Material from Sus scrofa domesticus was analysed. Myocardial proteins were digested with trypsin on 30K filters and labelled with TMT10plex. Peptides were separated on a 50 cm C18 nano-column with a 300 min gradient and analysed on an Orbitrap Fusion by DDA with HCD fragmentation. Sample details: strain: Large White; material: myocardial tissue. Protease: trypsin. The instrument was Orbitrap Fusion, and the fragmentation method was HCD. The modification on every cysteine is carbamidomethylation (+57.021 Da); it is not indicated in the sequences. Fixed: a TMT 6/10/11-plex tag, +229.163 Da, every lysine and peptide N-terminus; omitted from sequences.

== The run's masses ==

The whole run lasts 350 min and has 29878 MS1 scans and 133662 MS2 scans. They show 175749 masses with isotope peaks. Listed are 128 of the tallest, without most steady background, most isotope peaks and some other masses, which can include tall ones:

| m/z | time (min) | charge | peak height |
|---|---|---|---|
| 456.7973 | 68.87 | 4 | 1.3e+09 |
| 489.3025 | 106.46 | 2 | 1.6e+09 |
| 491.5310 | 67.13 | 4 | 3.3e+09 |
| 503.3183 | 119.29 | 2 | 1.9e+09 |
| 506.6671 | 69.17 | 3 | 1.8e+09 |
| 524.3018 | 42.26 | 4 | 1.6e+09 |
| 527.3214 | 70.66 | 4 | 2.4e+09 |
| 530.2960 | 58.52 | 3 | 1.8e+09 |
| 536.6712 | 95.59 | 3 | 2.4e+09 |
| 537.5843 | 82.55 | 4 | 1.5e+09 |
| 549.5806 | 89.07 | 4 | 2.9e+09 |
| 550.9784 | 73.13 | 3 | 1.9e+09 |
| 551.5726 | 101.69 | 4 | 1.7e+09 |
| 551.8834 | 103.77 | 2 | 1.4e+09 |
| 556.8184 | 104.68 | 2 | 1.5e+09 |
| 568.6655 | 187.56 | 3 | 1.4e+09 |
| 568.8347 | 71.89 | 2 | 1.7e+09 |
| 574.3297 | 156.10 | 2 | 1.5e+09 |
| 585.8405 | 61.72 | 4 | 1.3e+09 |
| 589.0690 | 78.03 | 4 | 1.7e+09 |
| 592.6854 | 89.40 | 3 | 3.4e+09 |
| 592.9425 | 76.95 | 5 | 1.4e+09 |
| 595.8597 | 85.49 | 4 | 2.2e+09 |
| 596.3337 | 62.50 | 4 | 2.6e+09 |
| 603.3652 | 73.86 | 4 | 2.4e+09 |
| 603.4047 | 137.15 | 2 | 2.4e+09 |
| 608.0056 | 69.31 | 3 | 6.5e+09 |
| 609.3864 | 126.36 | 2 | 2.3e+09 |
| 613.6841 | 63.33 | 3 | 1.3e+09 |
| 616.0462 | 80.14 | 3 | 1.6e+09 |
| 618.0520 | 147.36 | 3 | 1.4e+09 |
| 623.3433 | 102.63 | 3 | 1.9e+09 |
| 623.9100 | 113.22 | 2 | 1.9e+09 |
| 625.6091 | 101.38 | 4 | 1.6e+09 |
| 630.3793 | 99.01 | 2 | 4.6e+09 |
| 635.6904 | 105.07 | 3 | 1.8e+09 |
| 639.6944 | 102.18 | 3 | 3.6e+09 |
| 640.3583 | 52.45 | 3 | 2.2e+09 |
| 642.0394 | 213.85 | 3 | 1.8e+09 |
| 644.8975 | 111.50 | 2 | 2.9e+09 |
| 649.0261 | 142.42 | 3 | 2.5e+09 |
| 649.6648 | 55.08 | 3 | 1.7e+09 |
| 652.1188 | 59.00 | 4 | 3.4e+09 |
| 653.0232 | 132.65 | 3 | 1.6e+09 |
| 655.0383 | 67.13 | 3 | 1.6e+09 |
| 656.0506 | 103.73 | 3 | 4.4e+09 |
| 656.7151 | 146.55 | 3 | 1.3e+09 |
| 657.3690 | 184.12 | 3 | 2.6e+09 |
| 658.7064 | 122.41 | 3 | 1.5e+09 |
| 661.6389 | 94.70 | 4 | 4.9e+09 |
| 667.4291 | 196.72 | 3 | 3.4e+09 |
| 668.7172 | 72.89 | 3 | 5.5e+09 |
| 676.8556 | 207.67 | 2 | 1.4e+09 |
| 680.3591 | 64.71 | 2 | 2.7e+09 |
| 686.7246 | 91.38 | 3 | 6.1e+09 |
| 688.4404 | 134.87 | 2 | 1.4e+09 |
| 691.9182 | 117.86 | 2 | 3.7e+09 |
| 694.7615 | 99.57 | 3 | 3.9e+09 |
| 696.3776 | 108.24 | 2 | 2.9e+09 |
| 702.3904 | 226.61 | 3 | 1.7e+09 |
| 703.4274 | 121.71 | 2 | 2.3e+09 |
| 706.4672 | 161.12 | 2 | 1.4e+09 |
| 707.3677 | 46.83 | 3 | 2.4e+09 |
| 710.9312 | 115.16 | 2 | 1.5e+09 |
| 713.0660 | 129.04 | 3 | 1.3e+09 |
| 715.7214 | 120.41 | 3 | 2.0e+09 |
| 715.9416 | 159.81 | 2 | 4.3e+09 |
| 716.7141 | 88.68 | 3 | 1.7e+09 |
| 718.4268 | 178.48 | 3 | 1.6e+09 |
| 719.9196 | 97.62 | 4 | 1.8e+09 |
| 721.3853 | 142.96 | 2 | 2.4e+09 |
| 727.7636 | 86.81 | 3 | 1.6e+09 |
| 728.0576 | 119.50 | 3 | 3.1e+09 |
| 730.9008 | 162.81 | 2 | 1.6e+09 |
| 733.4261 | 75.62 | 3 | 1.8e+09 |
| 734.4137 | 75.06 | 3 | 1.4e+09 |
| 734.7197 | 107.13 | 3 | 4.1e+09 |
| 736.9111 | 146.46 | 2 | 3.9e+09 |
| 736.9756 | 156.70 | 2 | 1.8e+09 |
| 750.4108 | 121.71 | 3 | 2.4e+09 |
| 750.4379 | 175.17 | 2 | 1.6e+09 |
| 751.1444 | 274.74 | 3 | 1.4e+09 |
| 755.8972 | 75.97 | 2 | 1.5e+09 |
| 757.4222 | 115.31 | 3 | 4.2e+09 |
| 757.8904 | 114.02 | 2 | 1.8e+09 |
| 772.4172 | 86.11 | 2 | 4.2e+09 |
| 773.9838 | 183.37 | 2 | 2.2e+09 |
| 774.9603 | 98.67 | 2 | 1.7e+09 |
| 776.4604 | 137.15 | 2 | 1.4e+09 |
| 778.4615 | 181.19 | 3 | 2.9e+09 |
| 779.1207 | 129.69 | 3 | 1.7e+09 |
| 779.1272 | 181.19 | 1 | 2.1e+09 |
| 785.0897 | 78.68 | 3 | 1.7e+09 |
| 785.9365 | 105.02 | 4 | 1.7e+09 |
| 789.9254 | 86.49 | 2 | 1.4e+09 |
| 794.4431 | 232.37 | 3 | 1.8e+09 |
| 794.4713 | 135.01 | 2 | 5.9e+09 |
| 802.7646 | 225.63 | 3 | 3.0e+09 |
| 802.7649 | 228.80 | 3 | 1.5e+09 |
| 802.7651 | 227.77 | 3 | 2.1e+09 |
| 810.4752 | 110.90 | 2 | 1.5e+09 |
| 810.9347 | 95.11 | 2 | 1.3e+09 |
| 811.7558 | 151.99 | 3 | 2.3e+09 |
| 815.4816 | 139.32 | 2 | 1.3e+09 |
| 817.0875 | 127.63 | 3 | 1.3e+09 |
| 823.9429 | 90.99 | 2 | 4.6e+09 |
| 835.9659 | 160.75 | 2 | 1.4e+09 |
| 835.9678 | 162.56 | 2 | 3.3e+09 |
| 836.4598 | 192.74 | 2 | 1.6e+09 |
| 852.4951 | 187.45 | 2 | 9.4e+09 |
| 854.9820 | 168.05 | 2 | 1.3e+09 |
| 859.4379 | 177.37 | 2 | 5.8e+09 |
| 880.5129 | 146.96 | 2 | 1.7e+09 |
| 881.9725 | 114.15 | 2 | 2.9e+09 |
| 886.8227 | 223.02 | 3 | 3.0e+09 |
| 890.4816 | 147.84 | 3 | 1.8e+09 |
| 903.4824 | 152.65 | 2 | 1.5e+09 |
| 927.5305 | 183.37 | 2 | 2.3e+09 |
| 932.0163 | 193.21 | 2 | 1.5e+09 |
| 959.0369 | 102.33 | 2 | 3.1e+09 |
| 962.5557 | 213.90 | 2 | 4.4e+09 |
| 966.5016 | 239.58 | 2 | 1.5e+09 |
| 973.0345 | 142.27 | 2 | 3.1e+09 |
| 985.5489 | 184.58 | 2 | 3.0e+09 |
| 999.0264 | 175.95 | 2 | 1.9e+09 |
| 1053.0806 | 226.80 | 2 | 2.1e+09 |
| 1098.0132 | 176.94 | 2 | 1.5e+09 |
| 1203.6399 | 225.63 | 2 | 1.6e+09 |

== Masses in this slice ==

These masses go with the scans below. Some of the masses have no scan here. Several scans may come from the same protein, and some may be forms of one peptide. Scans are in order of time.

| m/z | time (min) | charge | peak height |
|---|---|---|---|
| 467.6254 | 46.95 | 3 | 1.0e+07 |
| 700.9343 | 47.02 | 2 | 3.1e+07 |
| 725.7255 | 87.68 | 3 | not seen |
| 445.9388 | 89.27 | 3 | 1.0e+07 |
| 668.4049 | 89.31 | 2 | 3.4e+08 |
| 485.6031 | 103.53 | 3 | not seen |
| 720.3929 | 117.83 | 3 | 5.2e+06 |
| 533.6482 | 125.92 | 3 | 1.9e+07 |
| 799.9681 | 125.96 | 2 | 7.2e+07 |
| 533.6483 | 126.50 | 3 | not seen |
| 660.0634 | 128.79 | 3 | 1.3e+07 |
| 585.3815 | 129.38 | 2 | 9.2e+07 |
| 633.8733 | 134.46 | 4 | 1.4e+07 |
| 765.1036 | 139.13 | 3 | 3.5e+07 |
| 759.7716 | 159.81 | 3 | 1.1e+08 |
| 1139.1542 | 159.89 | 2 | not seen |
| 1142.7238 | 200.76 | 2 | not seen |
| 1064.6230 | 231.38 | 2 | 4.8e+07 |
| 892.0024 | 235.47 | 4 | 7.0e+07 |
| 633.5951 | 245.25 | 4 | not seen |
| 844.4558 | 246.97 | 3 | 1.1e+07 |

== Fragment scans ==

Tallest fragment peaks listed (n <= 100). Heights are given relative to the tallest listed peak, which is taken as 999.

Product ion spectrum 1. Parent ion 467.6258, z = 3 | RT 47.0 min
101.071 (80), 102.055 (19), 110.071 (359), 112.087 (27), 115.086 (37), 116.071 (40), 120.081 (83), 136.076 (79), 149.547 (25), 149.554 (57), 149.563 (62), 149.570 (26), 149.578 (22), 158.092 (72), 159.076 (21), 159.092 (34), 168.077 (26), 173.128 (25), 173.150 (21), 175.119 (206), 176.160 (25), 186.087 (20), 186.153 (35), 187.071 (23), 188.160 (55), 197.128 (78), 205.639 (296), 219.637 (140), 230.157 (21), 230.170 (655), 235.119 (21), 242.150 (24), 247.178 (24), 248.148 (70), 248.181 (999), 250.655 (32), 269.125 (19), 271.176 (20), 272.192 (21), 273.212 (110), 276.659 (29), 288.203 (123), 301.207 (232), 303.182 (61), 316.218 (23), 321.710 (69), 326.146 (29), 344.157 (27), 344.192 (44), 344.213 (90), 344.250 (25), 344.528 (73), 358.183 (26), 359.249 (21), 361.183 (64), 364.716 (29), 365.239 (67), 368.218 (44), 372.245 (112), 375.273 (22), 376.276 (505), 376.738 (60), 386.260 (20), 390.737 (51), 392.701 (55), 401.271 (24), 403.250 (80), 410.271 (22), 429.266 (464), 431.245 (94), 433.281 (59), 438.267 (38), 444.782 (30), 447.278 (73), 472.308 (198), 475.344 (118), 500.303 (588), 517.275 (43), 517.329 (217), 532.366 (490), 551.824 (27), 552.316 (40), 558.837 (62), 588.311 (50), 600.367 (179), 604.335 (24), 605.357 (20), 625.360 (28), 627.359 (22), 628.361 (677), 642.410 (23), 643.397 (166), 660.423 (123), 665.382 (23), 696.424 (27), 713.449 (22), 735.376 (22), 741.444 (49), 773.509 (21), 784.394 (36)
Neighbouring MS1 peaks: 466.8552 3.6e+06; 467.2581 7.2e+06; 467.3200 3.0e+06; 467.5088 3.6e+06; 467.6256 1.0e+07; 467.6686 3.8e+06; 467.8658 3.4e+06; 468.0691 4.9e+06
Matched peaks: y_1 +K = 376.276 | y_2 +V = 475.344 | y_3 +G = 532.366 | y_4 +Q = 660.423 | y_5 +I = 773.509 | b_1 +A = 301.207 | b_2 +A = 372.245 | b_3 +G = 429.266 | b_4 +A = 500.303 | b_5 +Q = 628.361 | b_6 +I = 741.444 | y_1-NH3 = 359.249 | y_4-H2O = 642.410 | y_4-NH3 = 643.397 | a_1 = 273.212 | a_2 = 344.250 | a_3 = 401.271 | a_4 = 472.308 | a_5 = 600.367 | a_6 = 713.449 | imm Q = 101.071 | whole tag = 230.170
Proposed peptides:
* AAGAQIQGVK 0.99

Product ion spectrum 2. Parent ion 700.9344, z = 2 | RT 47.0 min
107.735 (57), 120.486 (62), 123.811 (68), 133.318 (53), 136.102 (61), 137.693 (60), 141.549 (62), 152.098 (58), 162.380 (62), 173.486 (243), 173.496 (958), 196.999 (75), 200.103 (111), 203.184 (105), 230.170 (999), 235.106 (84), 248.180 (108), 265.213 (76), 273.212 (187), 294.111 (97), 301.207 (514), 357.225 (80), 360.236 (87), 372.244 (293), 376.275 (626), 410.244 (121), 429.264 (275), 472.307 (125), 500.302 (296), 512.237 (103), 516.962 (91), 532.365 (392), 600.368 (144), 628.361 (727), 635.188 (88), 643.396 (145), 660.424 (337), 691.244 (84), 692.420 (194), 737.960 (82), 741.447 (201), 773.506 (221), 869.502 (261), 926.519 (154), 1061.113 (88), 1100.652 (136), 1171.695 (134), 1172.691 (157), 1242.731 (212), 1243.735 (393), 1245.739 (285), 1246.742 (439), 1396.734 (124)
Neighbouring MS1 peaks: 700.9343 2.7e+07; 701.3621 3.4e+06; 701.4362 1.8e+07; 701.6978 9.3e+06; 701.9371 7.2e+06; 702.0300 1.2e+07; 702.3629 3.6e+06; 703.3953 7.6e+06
The same neutral mass as scan 1, at another charge and at about the same time. Recurring here: that scan's b_3, b_4, b_5, b_6, y_1, y_3, y_4 and y_5.
Matched peaks: y_1 +K = 376.275 | y_3 +GV = 532.365 | y_4 +Q = 660.424 | y_5 +I = 773.506 | y_9 = 1100.652 | b_1 +A = 301.207 | b_2 +A = 372.244 | b_3 +G = 429.264 | b_4 +A = 500.302 | b_5 +Q = 628.361 | b_6 +I = 741.447 | b_7 +Q = 869.502 | b_8 +G = 926.519 | y_4-NH3 = 643.396 | a_1 = 273.212 | a_4 = 472.307 | a_5 = 600.368 | precursor-NH3^2 = 692.420 | AQ internal = 200.103 | whole tag = 230.170
Proposed peptides:
* AAGAQIQGVK 0.99

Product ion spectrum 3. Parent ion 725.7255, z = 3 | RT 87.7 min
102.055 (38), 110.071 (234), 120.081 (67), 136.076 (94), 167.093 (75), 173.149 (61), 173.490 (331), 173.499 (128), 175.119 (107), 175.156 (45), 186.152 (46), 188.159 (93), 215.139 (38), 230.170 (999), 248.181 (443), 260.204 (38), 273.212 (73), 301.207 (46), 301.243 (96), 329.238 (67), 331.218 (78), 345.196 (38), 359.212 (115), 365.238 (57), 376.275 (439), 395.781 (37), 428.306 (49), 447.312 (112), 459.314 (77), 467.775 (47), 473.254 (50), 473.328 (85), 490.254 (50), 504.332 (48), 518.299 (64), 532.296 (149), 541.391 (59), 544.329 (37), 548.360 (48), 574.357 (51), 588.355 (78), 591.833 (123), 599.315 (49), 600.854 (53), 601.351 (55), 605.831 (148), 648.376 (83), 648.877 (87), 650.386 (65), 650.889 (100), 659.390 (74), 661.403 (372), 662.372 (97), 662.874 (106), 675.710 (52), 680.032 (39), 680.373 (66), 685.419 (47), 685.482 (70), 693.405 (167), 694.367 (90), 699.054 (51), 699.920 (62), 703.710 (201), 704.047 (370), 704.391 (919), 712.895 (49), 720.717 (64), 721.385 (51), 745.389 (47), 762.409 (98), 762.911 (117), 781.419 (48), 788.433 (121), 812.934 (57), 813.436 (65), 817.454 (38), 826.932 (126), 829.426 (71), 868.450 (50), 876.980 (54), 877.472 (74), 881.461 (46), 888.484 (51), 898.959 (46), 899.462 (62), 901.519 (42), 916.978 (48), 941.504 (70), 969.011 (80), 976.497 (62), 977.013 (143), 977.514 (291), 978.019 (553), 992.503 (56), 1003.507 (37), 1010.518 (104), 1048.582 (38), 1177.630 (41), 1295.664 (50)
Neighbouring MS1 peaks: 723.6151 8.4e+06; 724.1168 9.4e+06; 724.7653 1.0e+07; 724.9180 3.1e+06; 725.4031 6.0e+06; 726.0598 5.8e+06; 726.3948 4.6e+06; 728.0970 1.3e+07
Matched peaks: y_1 +K = 376.275 | b_1 +E = 359.212 | b_2 +M = 490.254 | b_4^2 +SK = 467.775 | b_5^2 +E = 532.296 | b_6^2 +F = 605.831 | b_7^2 +I = 662.372 | b_9^2 +EA = 762.409 | b_10^2 +E = 826.932 | y_2-CH4SO = 459.314 | y_3-CH4SO = 588.355 | y_4-CH4SO = 659.390 | y_5-CH4SO = 788.433 | y_6-CH4SO = 901.519 | y_7-CH4SO = 1048.582 | y_8-CH4SO = 1177.630 | a_1 = 331.218 | precursor-CH4SO^3 = 704.391 | imm E = 102.055 | imm F = 120.081 | whole tag = 230.170 | b_7^2 13C = 662.874 | b_9^2 13C = 762.911
Proposed peptides:
* EMSKEFIEAEM[Oxidation]K 0.90

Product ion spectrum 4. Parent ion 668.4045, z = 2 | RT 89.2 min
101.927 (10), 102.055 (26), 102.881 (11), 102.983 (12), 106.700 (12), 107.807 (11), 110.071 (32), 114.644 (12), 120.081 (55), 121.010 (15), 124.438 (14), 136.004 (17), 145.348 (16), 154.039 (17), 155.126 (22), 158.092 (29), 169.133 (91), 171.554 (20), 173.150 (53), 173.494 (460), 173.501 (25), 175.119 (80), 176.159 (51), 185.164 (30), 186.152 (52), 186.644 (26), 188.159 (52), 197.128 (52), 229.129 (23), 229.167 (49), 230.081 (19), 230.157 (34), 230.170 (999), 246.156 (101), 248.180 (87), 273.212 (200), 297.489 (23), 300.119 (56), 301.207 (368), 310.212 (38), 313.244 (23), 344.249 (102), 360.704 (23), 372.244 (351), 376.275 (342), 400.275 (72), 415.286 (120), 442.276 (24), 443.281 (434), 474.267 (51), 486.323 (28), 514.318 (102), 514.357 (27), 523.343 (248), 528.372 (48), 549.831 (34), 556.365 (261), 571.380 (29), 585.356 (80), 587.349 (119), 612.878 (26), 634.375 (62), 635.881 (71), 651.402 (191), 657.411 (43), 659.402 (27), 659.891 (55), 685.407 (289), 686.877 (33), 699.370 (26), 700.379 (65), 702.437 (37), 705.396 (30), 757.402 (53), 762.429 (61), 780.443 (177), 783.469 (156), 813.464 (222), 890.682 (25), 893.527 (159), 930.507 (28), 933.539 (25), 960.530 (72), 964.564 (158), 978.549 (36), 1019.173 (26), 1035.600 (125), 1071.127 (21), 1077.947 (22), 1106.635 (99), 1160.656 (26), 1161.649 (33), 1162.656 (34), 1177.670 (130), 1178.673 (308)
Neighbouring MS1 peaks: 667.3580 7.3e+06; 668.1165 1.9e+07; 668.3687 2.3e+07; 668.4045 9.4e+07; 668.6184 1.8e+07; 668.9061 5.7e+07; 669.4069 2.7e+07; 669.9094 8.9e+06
Matched peaks: y_1 +K = 376.275 | y_2 +F = 523.343 | y_3 +Q = 651.402 | y_4 +E = 780.443 | y_5 +L = 893.527 | y_6 +A = 964.564 | y_7 +A = 1035.600 | b_1 +A = 301.207 | b_2 +A = 372.244 | b_3 +A = 443.281 | b_4 +L = 556.365 | b_5 +E = 685.407 | b_6 +Q = 813.464 | b_7 +F = 960.530 | y_3-NH3 = 634.375 | y_4-H2O = 762.429 | a_1 = 273.212 | a_2 = 344.249 | a_3 = 415.286 | a_4 = 528.372 | a_5 = 657.411 | precursor-H2O^2 = 659.402 | precursor-NH3^2 = 659.891 | imm E = 102.055 | imm F = 120.081 | whole tag = 230.170
Proposed peptides:
* AAALEQFK 0.99

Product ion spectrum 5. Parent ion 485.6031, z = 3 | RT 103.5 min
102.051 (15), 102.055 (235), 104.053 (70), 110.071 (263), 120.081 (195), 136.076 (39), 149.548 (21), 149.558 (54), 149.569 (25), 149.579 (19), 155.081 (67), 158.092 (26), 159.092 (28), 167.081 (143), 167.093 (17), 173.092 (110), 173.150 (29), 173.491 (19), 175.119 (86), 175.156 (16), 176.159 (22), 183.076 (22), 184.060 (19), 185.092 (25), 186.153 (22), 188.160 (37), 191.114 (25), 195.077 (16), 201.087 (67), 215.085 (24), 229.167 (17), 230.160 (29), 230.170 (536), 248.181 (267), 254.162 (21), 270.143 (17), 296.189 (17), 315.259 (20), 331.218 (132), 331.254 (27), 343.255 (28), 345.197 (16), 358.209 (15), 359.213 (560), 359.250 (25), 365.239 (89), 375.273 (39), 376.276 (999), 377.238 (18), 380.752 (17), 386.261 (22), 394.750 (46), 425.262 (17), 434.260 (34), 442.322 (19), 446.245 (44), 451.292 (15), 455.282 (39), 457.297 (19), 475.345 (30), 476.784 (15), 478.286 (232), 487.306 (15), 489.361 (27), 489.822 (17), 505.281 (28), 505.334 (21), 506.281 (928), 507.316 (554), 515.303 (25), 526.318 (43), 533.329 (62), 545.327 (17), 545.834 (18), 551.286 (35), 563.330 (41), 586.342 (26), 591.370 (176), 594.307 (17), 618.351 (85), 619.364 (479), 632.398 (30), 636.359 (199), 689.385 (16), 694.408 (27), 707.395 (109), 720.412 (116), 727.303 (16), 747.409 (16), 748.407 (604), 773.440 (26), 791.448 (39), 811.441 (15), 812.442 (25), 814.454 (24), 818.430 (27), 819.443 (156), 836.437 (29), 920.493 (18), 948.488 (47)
Matched peaks: y_1 +K = 376.276 | y_2 +M = 507.316 | y_2^2 = 254.162 | y_3 +E = 636.359 | y_4 +A = 707.395 | y_5 +E = 836.437 | b_1 +E = 359.213 | b_2 +F = 506.281 | b_3 +I = 619.364 | b_4 +E = 748.407 | b_5 +A = 819.443 | b_6 +E = 948.488 | y_1-NH3 = 359.250 | y_3-H2O = 618.351 | y_4-H2O = 689.385 | y_4-H2O^2 = 345.197 | y_5-H2O = 818.430 | a_1 = 331.218 | a_2 = 478.286 | a_3 = 591.370 | a_4 = 720.412 | a_5 = 791.448 | a_6 = 920.493 | EA-CO internal = 173.092 | EA-H2O internal = 183.076 | EA internal = 201.087 | imm E = 102.055 | imm M = 104.053 | imm F = 120.081 | whole tag = 230.170
Proposed peptides:
* EFIEAEMK 0.99

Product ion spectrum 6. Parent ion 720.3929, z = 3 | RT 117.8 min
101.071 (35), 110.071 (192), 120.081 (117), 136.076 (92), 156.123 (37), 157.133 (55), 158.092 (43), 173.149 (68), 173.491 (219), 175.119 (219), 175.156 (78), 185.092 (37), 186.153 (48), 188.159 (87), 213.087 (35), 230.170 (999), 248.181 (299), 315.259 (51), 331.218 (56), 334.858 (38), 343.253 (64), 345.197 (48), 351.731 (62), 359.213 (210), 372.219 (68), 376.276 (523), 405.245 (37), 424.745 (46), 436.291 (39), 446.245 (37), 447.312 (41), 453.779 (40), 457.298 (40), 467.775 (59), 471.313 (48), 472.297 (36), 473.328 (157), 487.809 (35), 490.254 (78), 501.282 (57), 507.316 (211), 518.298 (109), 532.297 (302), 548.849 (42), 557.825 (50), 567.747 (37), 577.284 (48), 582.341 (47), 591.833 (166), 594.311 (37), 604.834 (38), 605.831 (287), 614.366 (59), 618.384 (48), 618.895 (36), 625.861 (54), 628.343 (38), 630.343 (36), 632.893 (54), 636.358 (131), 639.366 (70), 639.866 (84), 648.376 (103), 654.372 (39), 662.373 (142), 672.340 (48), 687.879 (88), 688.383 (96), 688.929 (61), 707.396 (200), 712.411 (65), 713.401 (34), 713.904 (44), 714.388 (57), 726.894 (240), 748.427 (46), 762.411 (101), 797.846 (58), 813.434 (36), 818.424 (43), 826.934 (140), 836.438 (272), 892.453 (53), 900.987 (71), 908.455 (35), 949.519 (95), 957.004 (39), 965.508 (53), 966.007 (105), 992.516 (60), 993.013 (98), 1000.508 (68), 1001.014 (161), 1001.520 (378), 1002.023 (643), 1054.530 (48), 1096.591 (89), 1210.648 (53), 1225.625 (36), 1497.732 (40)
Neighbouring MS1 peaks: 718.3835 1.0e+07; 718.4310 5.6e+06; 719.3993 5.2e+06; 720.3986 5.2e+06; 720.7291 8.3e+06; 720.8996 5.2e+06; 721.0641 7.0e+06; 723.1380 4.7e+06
Compared with scan 3, the neutral mass is about 16.00 Da lighter. Recurring here: that scan's b_2, b_4^2, b_5^2, b_6^2, b_7^2, b_9^2, b_10^2 and y_1.
Matched peaks: y_1 +K = 376.276 | y_2 +M = 507.316 | y_3 +E = 636.358 | y_4 +A = 707.396 | y_5 +E = 836.438 | y_6 +I = 949.519 | y_7 +F = 1096.591 | y_8 +E = 1225.625 | y_11^2 +MSK = 900.987 | b_1 +E = 359.213 | b_2 +M = 490.254 | b_3 +S = 577.284 | b_4^2 +K = 467.775 | b_5^2 +E = 532.297 | b_6 +F = 1210.648 | b_6^2 = 605.831 | b_7^2 +I = 662.373 | b_8^2 +E = 726.894 | b_9^2 +A = 762.411 | b_10^2 +E = 826.934 | b_11^2 +M = 892.453 | y_4-H2O^2 = 345.197 | y_5-H2O = 818.424 | a_1 = 331.218 | precursor-H2O^3 = 714.388 | imm F = 120.081 | whole tag = 230.170
Proposed peptides:
* EMSKEFIEAEMK 0.99

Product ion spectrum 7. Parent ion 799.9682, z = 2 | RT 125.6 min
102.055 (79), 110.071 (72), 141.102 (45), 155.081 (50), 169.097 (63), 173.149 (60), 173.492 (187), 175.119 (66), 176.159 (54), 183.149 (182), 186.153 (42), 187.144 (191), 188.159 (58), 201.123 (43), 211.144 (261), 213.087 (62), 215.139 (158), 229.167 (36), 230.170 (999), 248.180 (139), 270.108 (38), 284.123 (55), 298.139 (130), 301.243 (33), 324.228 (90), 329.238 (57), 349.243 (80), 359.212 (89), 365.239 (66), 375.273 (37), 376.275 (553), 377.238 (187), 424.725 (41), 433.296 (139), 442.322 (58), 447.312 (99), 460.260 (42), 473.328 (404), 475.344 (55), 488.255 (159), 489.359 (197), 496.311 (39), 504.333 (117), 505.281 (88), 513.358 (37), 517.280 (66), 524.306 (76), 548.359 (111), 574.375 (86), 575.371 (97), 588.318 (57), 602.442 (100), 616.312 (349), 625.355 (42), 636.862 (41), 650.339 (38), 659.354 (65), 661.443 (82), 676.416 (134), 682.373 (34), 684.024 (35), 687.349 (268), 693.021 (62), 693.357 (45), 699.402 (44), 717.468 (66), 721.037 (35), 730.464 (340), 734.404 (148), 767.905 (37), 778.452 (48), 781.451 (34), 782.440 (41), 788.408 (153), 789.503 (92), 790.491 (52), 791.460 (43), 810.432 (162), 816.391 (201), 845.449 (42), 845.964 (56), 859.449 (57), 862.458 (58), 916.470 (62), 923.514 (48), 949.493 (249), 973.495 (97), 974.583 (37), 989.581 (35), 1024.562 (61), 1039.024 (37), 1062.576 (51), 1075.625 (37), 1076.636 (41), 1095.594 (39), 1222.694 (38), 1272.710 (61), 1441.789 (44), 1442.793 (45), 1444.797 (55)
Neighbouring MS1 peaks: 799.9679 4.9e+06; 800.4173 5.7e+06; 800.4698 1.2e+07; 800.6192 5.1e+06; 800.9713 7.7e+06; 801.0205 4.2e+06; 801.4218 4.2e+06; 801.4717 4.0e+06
Matched peaks: y_1 +K = 376.275 | y_2 +G = 433.296 | y_3 +A = 504.333 | y_4 +A = 575.371 | y_5 +T = 676.416 | y_6 +I = 789.503 | y_8 +GQ = 974.583 | y_9 +T = 1075.625 | y_10 +F = 1222.694 | b_1 +F = 377.238 | b_2 +F = 524.306 | b_3 +T = 625.355 | b_4 +G = 682.373 | b_5 +Q = 810.432 | b_6 +I = 923.514 | b_7 +T = 1024.562 | b_8 +A = 1095.594 | a_1 = 349.243 | a_2 = 496.311 | a_5 = 782.440 | precursor-NH3^2 = 791.460 | whole tag = 230.170 | y_9 13C = 1076.636
Proposed peptides:
* FFTGQITAAGK 0.99

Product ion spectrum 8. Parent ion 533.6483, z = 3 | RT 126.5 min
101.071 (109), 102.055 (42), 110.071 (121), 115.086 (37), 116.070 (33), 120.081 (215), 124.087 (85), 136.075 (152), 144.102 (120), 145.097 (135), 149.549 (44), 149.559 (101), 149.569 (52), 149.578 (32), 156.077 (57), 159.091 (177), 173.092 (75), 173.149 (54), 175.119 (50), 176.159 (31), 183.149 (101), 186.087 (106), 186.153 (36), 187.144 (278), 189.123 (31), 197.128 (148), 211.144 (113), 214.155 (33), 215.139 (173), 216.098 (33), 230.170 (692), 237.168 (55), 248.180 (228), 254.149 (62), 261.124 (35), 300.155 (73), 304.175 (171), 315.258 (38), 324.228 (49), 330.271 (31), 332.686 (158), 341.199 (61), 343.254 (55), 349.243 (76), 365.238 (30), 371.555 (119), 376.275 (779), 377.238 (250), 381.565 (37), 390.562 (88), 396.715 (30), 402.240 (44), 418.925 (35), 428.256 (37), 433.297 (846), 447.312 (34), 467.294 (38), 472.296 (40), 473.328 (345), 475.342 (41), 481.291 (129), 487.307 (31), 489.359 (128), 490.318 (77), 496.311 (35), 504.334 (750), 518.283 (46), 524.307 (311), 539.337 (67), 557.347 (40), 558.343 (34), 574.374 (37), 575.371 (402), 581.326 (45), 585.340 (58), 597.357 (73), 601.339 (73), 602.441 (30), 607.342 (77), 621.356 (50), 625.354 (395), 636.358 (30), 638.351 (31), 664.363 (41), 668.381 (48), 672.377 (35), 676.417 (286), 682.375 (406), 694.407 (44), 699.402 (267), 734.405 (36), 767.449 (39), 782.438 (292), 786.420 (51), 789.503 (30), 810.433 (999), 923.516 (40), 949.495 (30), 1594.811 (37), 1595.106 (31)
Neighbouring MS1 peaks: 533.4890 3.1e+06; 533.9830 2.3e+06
The same neutral mass as scan 7, in a different charge state. Shared peaks include that scan's b_5, b_6, y_1, y_2, y_3, y_4, y_5 and y_6.
Matched peaks: y_1 +K = 376.275 | y_2 +G = 433.297 | y_3 +A = 504.334 | y_4 +A = 575.371 | y_5 +T = 676.417 | y_6 +I = 789.503 | b_1 +F = 377.238 | b_2 +F = 524.307 | b_3 +T = 625.354 | b_4 +G = 682.375 | b_5 +Q = 810.433 | b_6 +I = 923.516 | y_3-NH3 = 487.307 | y_4-NH3 = 558.343 | b_3-H2O = 607.342 | b_4-H2O = 664.363 | a_1 = 349.243 | a_2 = 496.311 | a_3 = 597.357 | a_5 = 782.438 | TA-CO internal = 145.097 | TA internal = 173.092 | GQ internal = 186.087 | IT-CO internal = 187.144 | IT-H2O internal = 197.128 | IT internal = 215.139 | imm Q = 101.071 | imm F = 120.081 | whole tag = 230.170
Proposed peptides:
* FFTGQITAAGK 0.99

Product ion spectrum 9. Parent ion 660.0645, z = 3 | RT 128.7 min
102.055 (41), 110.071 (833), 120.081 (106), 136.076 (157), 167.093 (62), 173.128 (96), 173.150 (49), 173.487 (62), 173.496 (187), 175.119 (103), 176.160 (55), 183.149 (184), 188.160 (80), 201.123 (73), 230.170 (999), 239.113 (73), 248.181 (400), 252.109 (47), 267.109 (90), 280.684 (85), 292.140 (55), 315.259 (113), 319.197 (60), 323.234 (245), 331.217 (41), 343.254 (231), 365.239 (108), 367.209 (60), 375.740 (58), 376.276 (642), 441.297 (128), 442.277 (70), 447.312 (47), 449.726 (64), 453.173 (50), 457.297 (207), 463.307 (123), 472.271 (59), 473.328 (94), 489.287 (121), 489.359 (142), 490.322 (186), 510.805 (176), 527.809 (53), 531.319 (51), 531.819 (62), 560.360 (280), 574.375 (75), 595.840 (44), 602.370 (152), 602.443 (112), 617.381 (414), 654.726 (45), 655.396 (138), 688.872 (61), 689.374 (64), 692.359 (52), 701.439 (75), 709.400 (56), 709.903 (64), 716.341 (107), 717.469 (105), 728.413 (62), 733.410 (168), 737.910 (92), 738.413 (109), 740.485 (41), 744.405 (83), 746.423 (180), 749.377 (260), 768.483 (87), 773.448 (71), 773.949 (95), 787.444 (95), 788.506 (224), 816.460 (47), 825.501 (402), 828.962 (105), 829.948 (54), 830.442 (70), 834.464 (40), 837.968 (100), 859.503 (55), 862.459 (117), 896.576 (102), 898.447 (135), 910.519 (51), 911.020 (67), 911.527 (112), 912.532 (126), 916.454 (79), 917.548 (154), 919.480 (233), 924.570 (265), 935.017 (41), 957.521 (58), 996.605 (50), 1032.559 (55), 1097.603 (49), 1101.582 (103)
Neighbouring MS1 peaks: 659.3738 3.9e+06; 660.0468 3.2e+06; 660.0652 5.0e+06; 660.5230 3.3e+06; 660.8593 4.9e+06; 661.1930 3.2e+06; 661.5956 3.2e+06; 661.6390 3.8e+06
Matched peaks: y_1 +K = 376.276 | y_2 +L = 489.359 | y_3 +L = 602.443 | y_4 +D = 717.469 | y_5 +A = 788.506 | y_6 +E = 917.548 | y_7^2 +H = 527.809 | b_1 +L = 343.254 | b_2 +N = 457.297 | b_4 +PT = 655.396 | b_5 +L = 768.483 | b_6 +G = 825.501 | b_7 +V = 924.570 | b_8^2 +H = 531.319 | b_9^2 +E = 595.840 | b_11^2 +AD = 688.872 | a_1 = 315.259 | a_5 = 740.485 | a_7 = 896.576 | HEAD internal = 453.173 | imm E = 102.055 | imm H = 110.071 | whole tag = 230.170 | b_8^2 13C = 531.819 | b_11^2 13C = 689.374
Proposed peptides:
* LNPTLGVHEADLLK 0.99

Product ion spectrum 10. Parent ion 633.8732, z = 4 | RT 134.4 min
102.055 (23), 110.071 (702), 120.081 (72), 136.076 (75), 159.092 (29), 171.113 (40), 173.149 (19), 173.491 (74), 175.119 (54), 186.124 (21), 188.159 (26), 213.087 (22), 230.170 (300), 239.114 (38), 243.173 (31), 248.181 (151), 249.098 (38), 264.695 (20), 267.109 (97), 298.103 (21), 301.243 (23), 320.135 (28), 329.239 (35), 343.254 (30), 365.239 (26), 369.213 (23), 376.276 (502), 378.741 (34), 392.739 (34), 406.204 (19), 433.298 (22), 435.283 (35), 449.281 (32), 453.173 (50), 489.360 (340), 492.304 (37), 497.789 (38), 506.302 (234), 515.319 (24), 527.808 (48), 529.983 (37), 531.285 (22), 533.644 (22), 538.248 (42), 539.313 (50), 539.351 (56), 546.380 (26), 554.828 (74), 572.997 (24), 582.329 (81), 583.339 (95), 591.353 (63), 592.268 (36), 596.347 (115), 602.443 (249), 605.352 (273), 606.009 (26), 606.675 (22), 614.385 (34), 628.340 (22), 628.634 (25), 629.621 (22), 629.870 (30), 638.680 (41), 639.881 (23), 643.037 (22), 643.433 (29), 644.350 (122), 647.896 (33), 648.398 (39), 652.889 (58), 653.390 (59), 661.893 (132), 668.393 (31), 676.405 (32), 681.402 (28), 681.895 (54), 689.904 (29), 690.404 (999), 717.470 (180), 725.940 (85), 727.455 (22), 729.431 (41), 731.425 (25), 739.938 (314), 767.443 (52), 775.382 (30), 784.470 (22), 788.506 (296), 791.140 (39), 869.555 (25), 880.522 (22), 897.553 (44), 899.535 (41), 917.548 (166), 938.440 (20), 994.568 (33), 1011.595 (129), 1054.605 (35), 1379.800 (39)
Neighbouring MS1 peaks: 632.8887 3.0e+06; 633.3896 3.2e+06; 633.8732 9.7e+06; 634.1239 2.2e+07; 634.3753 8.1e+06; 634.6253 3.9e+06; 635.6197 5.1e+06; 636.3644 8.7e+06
Compared with scan 9, the neutral mass is about 554.29 Da heavier. Recurring here: that scan's y_1, y_2, y_3, y_4, y_5, y_6 and y_7^2. Moved by the same mass: that scan's b_1 to 897.553 (b_6 here), b_2 to 1011.595 (b_7 here), b_6 to 1379.800 (b_11 here).
Matched peaks: y_1 +K = 376.276 | y_2 +L = 489.360 | y_3 +L = 602.443 | y_4 +D = 717.470 | y_5 +A = 788.506 | y_6 +E = 917.548 | y_7 +H = 1054.605 | y_7^2 = 527.808 | b_1 +V = 329.239 | b_2^2 +R = 243.173 | b_5 +APM = 784.470 | b_5^2 = 392.739 | b_6 +L = 897.553 | b_6^2 = 449.281 | b_7 +N = 1011.595 | b_7^2 = 506.302 | b_8^2 +P = 554.828 | b_9^2 +T = 605.352 | b_10^2 +L = 661.893 | b_11 +G = 1379.800 | b_11^2 = 690.404 | b_12^2 +V = 739.938 | b_13^3 +H = 539.313 | b_14^3 +E = 582.329 | b_15^3 +A = 606.009 | b_16^3 +D = 644.350 | y_6-H2O = 899.535 | b_3-NH3 = 539.351 | b_5-NH3 = 767.443 | b_6-NH3 = 880.522 | b_7-NH3 = 994.568 | b_7-NH3^2 = 497.789 | b_9-H2O^2 = 596.347 | b_10-H2O^2 = 652.889 | b_11-H2O^2 = 681.402 | b_11-NH3^2 = 681.895 | b_12-NH3^2 = 731.425 | a_1 = 301.243 | a_6 = 869.555 | precursor-NH3^4 = 629.621 | LG internal = 171.113 | HE-CO internal = 239.114 | HE-H2O internal = 249.098 | HE internal = 267.109 | PTLG internal = 369.213 | HEAD internal = 453.173 | imm E = 102.055 | imm H = 110.071 | whole tag = 230.170 | precursor-NH3^4 13C = 629.870 | b_10-H2O^2 13C = 653.390
Proposed peptides:
* VRAPMLNPTLGVHEADLLK 0.99

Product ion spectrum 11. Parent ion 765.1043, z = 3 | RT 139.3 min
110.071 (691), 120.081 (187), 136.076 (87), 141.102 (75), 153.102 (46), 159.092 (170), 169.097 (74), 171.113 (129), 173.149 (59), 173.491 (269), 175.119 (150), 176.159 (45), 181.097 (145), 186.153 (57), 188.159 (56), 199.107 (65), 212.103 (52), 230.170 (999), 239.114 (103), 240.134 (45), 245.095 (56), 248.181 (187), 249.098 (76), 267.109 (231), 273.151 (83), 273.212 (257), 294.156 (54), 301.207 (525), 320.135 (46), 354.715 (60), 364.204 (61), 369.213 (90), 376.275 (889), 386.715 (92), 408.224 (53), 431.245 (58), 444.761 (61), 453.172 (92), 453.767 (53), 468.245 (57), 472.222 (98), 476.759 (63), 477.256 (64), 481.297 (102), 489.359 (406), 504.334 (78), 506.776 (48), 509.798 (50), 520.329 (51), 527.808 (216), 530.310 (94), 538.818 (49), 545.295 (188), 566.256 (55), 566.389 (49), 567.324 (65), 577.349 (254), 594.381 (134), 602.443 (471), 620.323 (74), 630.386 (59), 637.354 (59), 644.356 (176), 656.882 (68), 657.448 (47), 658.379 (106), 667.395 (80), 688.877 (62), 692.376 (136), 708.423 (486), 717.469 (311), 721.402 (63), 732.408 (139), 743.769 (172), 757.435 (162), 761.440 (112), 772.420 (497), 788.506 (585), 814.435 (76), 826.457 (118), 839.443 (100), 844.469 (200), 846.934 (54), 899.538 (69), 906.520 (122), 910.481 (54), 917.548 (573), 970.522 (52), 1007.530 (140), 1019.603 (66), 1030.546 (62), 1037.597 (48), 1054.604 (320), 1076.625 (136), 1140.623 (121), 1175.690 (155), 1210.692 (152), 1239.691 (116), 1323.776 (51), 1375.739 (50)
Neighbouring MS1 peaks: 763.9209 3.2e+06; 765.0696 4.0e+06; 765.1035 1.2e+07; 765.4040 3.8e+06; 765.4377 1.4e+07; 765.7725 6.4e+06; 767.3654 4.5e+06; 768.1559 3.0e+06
Against scan 10, the neutral mass is about 239.17 Da lighter. Shared peaks include that scan's y_1, y_2, y_3, y_4, y_5, y_6, y_7 and y_7^2. Shifted by that mass: that scan's b_5 to 545.295 (b_3 here), b_6 to 658.379 (b_4 here), b_7 to 772.420 (b_5 here), b_11 to 1140.623 (b_9 here).
Matched peaks: y_1 +K = 376.275 | y_2 +L = 489.359 | y_3 +L = 602.443 | y_4 +D = 717.469 | y_5 +A = 788.506 | y_6 +E = 917.548 | y_7 +H = 1054.604 | y_7^2 = 527.808 | y_9 +GV = 1210.692 | y_10 +L = 1323.776 | y_12^2 +PT = 761.440 | b_1 +A = 301.207 | b_3 +PM[Oxidation] = 545.295 | b_4 +L = 658.379 | b_5 +N = 772.420 | b_7 +PT = 970.522 | b_9 +LG = 1140.623 | b_10 +V = 1239.691 | b_11^2 +H = 688.877 | y_6-H2O = 899.538 | b_3-CH4SO = 481.297 | b_4-CH4SO = 594.381 | b_5-CH4SO = 708.423 | b_7-CH4SO = 906.520 | b_8-CH4SO = 1019.603 | b_9-CH4SO = 1076.625 | b_10-CH4SO = 1175.690 | a_1 = 273.212 | a_4 = 630.386 | precursor-CH4SO^3 = 743.769 | LG internal = 171.113 | PT-H2O internal = 181.097 | PT internal = 199.107 | NP internal = 212.103 | HE-CO internal = 239.114 | PM[Oxidation] internal = 245.095 | HE-H2O internal = 249.098 | HE internal = 267.109 | GVH internal = 294.156 | PTLG internal = 369.213 | HEAD internal = 453.172 | PM[Oxidation]LN internal = 472.222 | imm H = 110.071 | whole tag = 230.170
Proposed peptides:
* APM[Oxidation]LNPTLGVHEADLLK 0.99
Likely also present: NSVNLSWQQPAFDGGSK (3+), giving b_2 = 431.245 | y_3 = 520.329 | b_3 = 530.310 | y_4 = 577.349 | b_4 = 644.356 | y_5 = 692.376 | b_5 = 757.435 | y_6 = 839.443 | b_6 = 844.469 | y_7 = 910.481 | y_8 = 1007.530 | b_7 = 1030.546

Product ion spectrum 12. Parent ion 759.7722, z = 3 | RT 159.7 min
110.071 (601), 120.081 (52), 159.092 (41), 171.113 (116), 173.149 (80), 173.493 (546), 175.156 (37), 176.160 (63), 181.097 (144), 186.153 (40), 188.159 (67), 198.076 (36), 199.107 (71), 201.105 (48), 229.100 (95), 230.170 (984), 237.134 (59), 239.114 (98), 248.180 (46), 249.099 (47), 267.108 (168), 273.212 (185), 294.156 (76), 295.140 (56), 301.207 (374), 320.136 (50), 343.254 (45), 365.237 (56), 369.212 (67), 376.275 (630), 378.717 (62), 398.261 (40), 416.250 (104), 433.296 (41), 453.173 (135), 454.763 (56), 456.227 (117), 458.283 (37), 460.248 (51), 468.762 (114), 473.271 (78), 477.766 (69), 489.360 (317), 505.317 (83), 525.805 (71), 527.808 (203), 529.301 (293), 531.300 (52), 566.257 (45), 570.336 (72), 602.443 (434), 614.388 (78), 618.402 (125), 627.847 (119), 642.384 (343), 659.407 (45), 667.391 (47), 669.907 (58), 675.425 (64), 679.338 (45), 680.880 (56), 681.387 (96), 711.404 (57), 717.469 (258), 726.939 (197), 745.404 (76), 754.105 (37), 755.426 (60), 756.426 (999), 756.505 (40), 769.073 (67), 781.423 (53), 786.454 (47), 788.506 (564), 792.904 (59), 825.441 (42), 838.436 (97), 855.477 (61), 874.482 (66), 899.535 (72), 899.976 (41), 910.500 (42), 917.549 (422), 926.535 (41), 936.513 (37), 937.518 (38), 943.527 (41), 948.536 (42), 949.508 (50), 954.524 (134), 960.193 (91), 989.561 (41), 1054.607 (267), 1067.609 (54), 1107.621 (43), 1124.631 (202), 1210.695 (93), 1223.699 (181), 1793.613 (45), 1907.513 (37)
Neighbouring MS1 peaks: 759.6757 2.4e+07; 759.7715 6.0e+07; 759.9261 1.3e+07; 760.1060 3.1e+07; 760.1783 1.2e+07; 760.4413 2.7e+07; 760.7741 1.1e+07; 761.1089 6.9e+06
Relative to scan 11, this peptide measures about 16.00 Da lighter. Recurring here: that scan's y_2, y_3, y_4, y_5, y_6, y_7, y_7^2 and y_9. Moved by the same mass: that scan's b_3 to 529.301, b_4 to 642.384, b_5 to 756.426, b_7 to 954.524, b_9 to 1124.631.
Matched peaks: y_1 +K = 376.275 | y_2 +L = 489.360 | y_3 +L = 602.443 | y_4 +D = 717.469 | y_5 +A = 788.506 | y_6 +E = 917.549 | y_7 +H = 1054.607 | y_7^2 = 527.808 | y_9 +GV = 1210.695 | b_1 +A = 301.207 | b_2 +P = 398.261 | b_3 +M = 529.301 | b_4 +L = 642.384 | b_5 +N = 756.426 | b_7 +PT = 954.524 | b_8 +L = 1067.609 | b_9 +G = 1124.631 | b_10 +V = 1223.699 | b_11^2 +H = 680.880 | b_12^2 +E = 745.404 | b_14^2 +AD = 838.436 | y_6-H2O = 899.535 | b_7-H2O = 936.513 | a_1 = 273.212 | a_4 = 614.388 | a_7 = 926.535 | LG internal = 171.113 | PT-H2O internal = 181.097 | PT internal = 199.107 | PM-CO internal = 201.105 | PM internal = 229.100 | VH internal = 237.134 | HE-CO internal = 239.114 | HE-H2O internal = 249.099 | HE internal = 267.108 | GVH internal = 294.156 | PTLG internal = 369.212 | HEAD internal = 453.173 | PMLN internal = 456.227 | imm H = 110.071 | whole tag = 230.170 | b_7-H2O 13C = 937.518
Proposed peptides:
* APMLNPTLGVHEADLLK 0.99

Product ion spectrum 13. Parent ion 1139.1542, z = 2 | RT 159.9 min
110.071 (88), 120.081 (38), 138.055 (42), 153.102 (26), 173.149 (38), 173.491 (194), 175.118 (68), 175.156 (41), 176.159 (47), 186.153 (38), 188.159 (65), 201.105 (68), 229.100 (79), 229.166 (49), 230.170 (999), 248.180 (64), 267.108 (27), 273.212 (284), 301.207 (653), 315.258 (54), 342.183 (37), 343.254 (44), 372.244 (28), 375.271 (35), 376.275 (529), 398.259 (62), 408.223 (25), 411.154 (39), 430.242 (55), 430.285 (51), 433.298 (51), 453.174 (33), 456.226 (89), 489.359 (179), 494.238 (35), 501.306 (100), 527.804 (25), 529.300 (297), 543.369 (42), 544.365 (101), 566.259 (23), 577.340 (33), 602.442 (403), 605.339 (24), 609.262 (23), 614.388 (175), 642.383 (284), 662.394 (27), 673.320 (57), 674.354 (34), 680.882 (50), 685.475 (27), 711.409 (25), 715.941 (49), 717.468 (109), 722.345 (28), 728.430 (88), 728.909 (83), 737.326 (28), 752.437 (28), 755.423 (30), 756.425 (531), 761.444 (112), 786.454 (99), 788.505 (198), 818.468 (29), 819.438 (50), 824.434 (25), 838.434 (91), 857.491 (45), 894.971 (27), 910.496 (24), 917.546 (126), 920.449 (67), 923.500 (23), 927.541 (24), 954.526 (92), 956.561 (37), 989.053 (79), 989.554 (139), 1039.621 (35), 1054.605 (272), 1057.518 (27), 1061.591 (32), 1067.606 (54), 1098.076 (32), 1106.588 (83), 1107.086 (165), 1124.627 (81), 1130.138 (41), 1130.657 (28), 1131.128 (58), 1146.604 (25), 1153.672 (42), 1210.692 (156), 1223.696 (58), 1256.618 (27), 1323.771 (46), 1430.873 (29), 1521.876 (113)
The same neutral mass as scan 12, in a different charge state and at about the same time. The peaks in common include scan 12's y_1, y_2, y_3, y_4, y_5, y_6, y_7 and y_9.
Matched peaks: y_1 +K = 376.275 | y_2 +L = 489.359 | y_3 +L = 602.442 | y_4 +D = 717.468 | y_5 +A = 788.505 | y_6 +E = 917.546 | y_7 +H = 1054.605 | y_8 +V = 1153.672 | y_8^2 = 577.340 | y_9 +G = 1210.692 | y_10 +L = 1323.771 | y_10^2 = 662.394 | y_12 +PT = 1521.876 | y_12^2 = 761.444 | y_13^2 +N = 818.468 | y_16^2 +PML = 989.053 | b_1 +A = 301.207 | b_2 +P = 398.259 | b_3 +M = 529.300 | b_4 +L = 642.383 | b_5 +N = 756.425 | b_7 +PT = 954.526 | b_8 +L = 1067.606 | b_9 +G = 1124.627 | b_10 +V = 1223.696 | b_11^2 +H = 680.882 | b_14^2 +EAD = 838.434 | b_15^2 +L = 894.971 | y_12-H2O^2 = 752.437 | a_1 = 273.212 | a_3 = 501.306 | a_4 = 614.388 | a_5 = 728.430 | precursor-H2O^2 = 1130.138 | PM-CO internal = 201.105 | PM internal = 229.100 | HE internal = 267.108 | PML internal = 342.183 | HEAD internal = 453.174 | PMLN internal = 456.226 | PTLGVH internal = 605.339 | imm H = 110.071 | whole tag = 230.170 | y_16^2 13C = 989.554
Proposed peptides:
* APMLNPTLGVHEADLLK 0.99

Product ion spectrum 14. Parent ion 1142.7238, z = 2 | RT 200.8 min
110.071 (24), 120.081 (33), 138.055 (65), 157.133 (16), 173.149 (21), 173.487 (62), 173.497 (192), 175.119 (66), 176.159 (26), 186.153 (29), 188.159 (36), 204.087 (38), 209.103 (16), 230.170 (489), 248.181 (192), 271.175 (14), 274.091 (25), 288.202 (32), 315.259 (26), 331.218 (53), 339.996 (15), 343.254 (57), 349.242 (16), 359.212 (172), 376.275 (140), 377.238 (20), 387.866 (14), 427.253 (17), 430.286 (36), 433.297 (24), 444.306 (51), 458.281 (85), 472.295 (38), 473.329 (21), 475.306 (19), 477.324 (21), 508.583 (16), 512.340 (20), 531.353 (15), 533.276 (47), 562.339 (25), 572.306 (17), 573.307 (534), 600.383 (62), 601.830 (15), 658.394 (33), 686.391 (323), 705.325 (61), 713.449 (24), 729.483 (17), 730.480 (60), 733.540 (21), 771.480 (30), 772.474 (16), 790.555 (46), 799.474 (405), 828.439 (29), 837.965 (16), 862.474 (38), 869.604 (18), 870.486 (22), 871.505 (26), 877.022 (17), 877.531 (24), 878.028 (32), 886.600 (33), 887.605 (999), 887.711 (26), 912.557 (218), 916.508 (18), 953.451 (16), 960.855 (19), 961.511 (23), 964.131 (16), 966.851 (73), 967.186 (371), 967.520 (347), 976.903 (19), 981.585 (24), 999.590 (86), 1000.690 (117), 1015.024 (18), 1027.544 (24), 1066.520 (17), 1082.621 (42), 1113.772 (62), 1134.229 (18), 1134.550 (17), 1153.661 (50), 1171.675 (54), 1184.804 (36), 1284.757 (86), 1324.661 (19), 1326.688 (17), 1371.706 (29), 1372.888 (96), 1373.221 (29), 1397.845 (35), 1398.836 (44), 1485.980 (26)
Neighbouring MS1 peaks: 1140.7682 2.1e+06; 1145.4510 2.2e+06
Matched peaks: y_1 +K = 376.275 | y_3 +GK = 790.555 | y_4 +P = 887.605 | y_5 +I = 1000.690 | y_6 +L = 1113.772 | y_7 +A = 1184.804 | y_9 +ST = 1372.888 | y_10 +I = 1485.980 | b_1 +E = 359.212 | b_2 +V = 458.281 | b_3 +D = 573.307 | b_4 +I = 686.391 | b_5 +L = 799.474 | b_6 +I = 912.557 | b_7 +S = 999.590 | b_9 +TA = 1171.675 | b_10 +L = 1284.757 | b_11 +I = 1397.845 | b_7-H2O = 981.585 | b_8-H2O = 1082.621 | b_9-H2O = 1153.661 | a_1 = 331.218 | a_2 = 430.286 | a_4 = 658.394 | a_5 = 771.480 | PGK internal = 512.340 | whole tag = 230.170
Proposed peptides:
* EVDILISTALIPGKK 0.99

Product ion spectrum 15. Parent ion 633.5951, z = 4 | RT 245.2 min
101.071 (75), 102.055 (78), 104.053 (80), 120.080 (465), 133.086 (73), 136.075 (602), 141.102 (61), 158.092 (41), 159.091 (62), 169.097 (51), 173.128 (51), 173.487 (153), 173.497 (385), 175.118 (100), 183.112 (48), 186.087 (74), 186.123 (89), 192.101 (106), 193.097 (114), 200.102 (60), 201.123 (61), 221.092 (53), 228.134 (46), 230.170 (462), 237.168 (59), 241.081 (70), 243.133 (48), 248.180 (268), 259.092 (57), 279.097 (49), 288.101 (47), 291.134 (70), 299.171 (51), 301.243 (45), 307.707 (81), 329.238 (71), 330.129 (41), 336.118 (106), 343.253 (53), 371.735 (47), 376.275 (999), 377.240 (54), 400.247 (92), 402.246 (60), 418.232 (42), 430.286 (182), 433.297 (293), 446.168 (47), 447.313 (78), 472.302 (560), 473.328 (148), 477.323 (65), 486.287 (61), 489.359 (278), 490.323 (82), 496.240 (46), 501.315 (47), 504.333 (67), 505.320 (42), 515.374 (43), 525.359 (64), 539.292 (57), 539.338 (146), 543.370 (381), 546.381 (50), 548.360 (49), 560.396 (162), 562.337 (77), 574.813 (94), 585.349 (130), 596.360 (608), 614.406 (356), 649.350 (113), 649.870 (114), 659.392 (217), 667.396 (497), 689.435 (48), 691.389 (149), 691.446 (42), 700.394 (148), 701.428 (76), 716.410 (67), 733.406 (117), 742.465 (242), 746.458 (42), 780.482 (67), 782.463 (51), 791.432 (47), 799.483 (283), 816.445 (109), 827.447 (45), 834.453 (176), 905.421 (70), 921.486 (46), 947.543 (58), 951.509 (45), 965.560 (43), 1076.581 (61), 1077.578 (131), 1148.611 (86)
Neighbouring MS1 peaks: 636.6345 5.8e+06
Matched peaks: y_1 +K = 376.275 | y_2 +Y = 539.338 | y_3 +G = 596.360 | y_4 +A = 667.396 | y_5 +I = 780.482 | y_7 +AN = 965.560 | b_1 +V = 329.238 | b_2 +T = 430.286 | b_3 +I = 543.370 | b_4 +A = 614.406 | b_5 +Q = 742.465 | b_6 +G = 799.483 | b_8 +YD = 1077.578 | b_9 +A = 1148.611 | b_3-H2O = 525.359 | b_6-NH3 = 782.463 | a_1 = 301.243 | a_3 = 515.374 | ANI internal = 299.171 | GYD internal = 336.118 | imm Q = 101.071 | imm M = 104.053 | imm Y = 136.075 | whole tag = 230.170
Proposed peptides:
* VTIAQGYDALSSMANIAGYK 0.99

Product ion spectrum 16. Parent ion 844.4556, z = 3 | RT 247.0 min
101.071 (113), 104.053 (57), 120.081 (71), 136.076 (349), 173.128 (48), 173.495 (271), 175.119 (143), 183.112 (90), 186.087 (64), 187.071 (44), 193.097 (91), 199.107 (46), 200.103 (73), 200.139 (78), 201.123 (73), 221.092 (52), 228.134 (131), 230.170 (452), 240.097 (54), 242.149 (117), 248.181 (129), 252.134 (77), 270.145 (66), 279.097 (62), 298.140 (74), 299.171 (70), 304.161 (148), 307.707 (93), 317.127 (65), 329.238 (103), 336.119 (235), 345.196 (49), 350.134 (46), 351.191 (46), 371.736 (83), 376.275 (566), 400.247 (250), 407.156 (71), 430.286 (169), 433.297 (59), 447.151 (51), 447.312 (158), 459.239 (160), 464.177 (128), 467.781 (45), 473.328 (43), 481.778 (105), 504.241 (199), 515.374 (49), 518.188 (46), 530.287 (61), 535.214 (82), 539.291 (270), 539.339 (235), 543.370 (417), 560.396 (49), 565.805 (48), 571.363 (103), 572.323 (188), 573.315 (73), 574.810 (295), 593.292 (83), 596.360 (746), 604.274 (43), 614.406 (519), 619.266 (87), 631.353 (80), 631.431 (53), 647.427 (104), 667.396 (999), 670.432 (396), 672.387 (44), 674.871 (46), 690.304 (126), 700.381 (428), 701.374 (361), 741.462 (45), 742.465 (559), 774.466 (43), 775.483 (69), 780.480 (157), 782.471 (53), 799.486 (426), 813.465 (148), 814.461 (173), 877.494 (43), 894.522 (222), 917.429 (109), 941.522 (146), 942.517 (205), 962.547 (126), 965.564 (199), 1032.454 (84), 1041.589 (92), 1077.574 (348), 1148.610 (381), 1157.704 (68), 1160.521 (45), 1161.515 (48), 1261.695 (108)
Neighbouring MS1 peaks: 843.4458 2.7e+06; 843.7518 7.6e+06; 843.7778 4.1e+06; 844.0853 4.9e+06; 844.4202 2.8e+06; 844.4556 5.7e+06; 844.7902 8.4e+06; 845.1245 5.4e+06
Same neutral mass as scan 15, at another charge, but 2 min later. The peaks in common include that scan's b_8, b_9, y_1, y_2, y_3, y_4, y_5 and y_7.
Matched peaks: y_1 +K = 376.275 | y_2 +Y = 539.339 | y_3 +G = 596.360 | y_4 +A = 667.396 | y_5 +I = 780.480 | y_6 +N = 894.522 | y_7 +A = 965.564 | b_1 +V = 329.238 | b_2 +T = 430.286 | b_3 +I = 543.370 | b_4 +A = 614.406 | b_5 +Q = 742.465 | b_6 +G = 799.486 | b_7 +Y = 962.547 | b_8 +D = 1077.574 | b_9 +A = 1148.610 | b_10 +L = 1261.695 | y_6-NH3 = 877.494 | a_3 = 515.374 | LS-CO internal = 173.128 | LS-H2O internal = 183.112 | QG internal = 186.087 | DA internal = 187.071 | GY-CO internal = 193.097 | AQ internal = 200.103 | NI-CO internal = 200.139 | LS internal = 201.123 | GY internal = 221.092 | NI internal = 228.134 | IAG internal = 242.149 | YD internal = 279.097 | ANI internal = 299.171 | MAN internal = 317.127 | GYD internal = 336.119 | YDA internal = 350.134 | GYDA internal = 407.156 | QGYD internal = 464.177 | imm Q = 101.071 | imm M = 104.053 | imm Y = 136.076 | whole tag = 230.170
Proposed peptides:
* VTIAQGYDALSSMANIAGYK 0.99
Likely also present: NDLQLQVQAEQDNLADAEER (3+), giving y_1 = 175.119 | y_2 = 304.161 | b_2 = 459.239 | y_4 = 504.241 | b_3 = 572.323 | y_5 = 619.266 | y_6 = 690.304 | b_4 = 700.381 | b_5 = 813.465 | y_8 = 917.429 | b_6 = 941.522 | y_9 = 1032.454 | y_10 = 1160.521

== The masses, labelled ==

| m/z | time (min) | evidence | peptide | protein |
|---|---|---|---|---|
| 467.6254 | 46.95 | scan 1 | AAGAQIQGVK | NNT |
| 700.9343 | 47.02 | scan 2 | AAGAQIQGVK | NNT |
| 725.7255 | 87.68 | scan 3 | EMSKEFIEAEM[Oxidation]K | NNT |
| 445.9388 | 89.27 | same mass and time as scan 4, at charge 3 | AAALEQFK | NNT |
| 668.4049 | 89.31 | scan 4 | AAALEQFK | NNT |
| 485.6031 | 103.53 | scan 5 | EFIEAEMK | NNT |
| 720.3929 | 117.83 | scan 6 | EMSKEFIEAEMK | NNT |
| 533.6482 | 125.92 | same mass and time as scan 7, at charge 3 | FFTGQITAAGK | NNT |
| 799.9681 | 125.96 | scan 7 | FFTGQITAAGK | NNT |
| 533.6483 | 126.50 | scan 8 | FFTGQITAAGK | NNT |
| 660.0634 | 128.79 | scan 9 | LNPTLGVHEADLLK | NNT |
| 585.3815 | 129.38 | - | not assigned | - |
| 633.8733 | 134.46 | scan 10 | VRAPMLNPTLGVHEADLLK | NNT |
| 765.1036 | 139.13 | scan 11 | APM[Oxidation]LNPTLGVHEADLLK | NNT |
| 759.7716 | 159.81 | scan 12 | APMLNPTLGVHEADLLK | NNT |
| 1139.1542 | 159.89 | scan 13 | APMLNPTLGVHEADLLK | NNT |
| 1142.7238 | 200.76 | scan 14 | EVDILISTALIPGKK | NNT |
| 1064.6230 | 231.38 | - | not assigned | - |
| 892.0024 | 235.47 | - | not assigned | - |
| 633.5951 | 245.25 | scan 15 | VTIAQGYDALSSMANIAGYK | NNT |
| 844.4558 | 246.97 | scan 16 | VTIAQGYDALSSMANIAGYK | NNT |

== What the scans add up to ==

- Scans 1, 2, 3, 4, 5, 6, 7, 8, 9, 10, 11, 12, 13, 14, 15 and 16: 10 peptides of NAD(P) transhydrogenase, mitochondrial (NNT, A0A8D0XT88). These scans cover residues 135-144, 155-173, 210-229, 241-251, 287-294, 318-329 and 337-351 of its 1113 residues.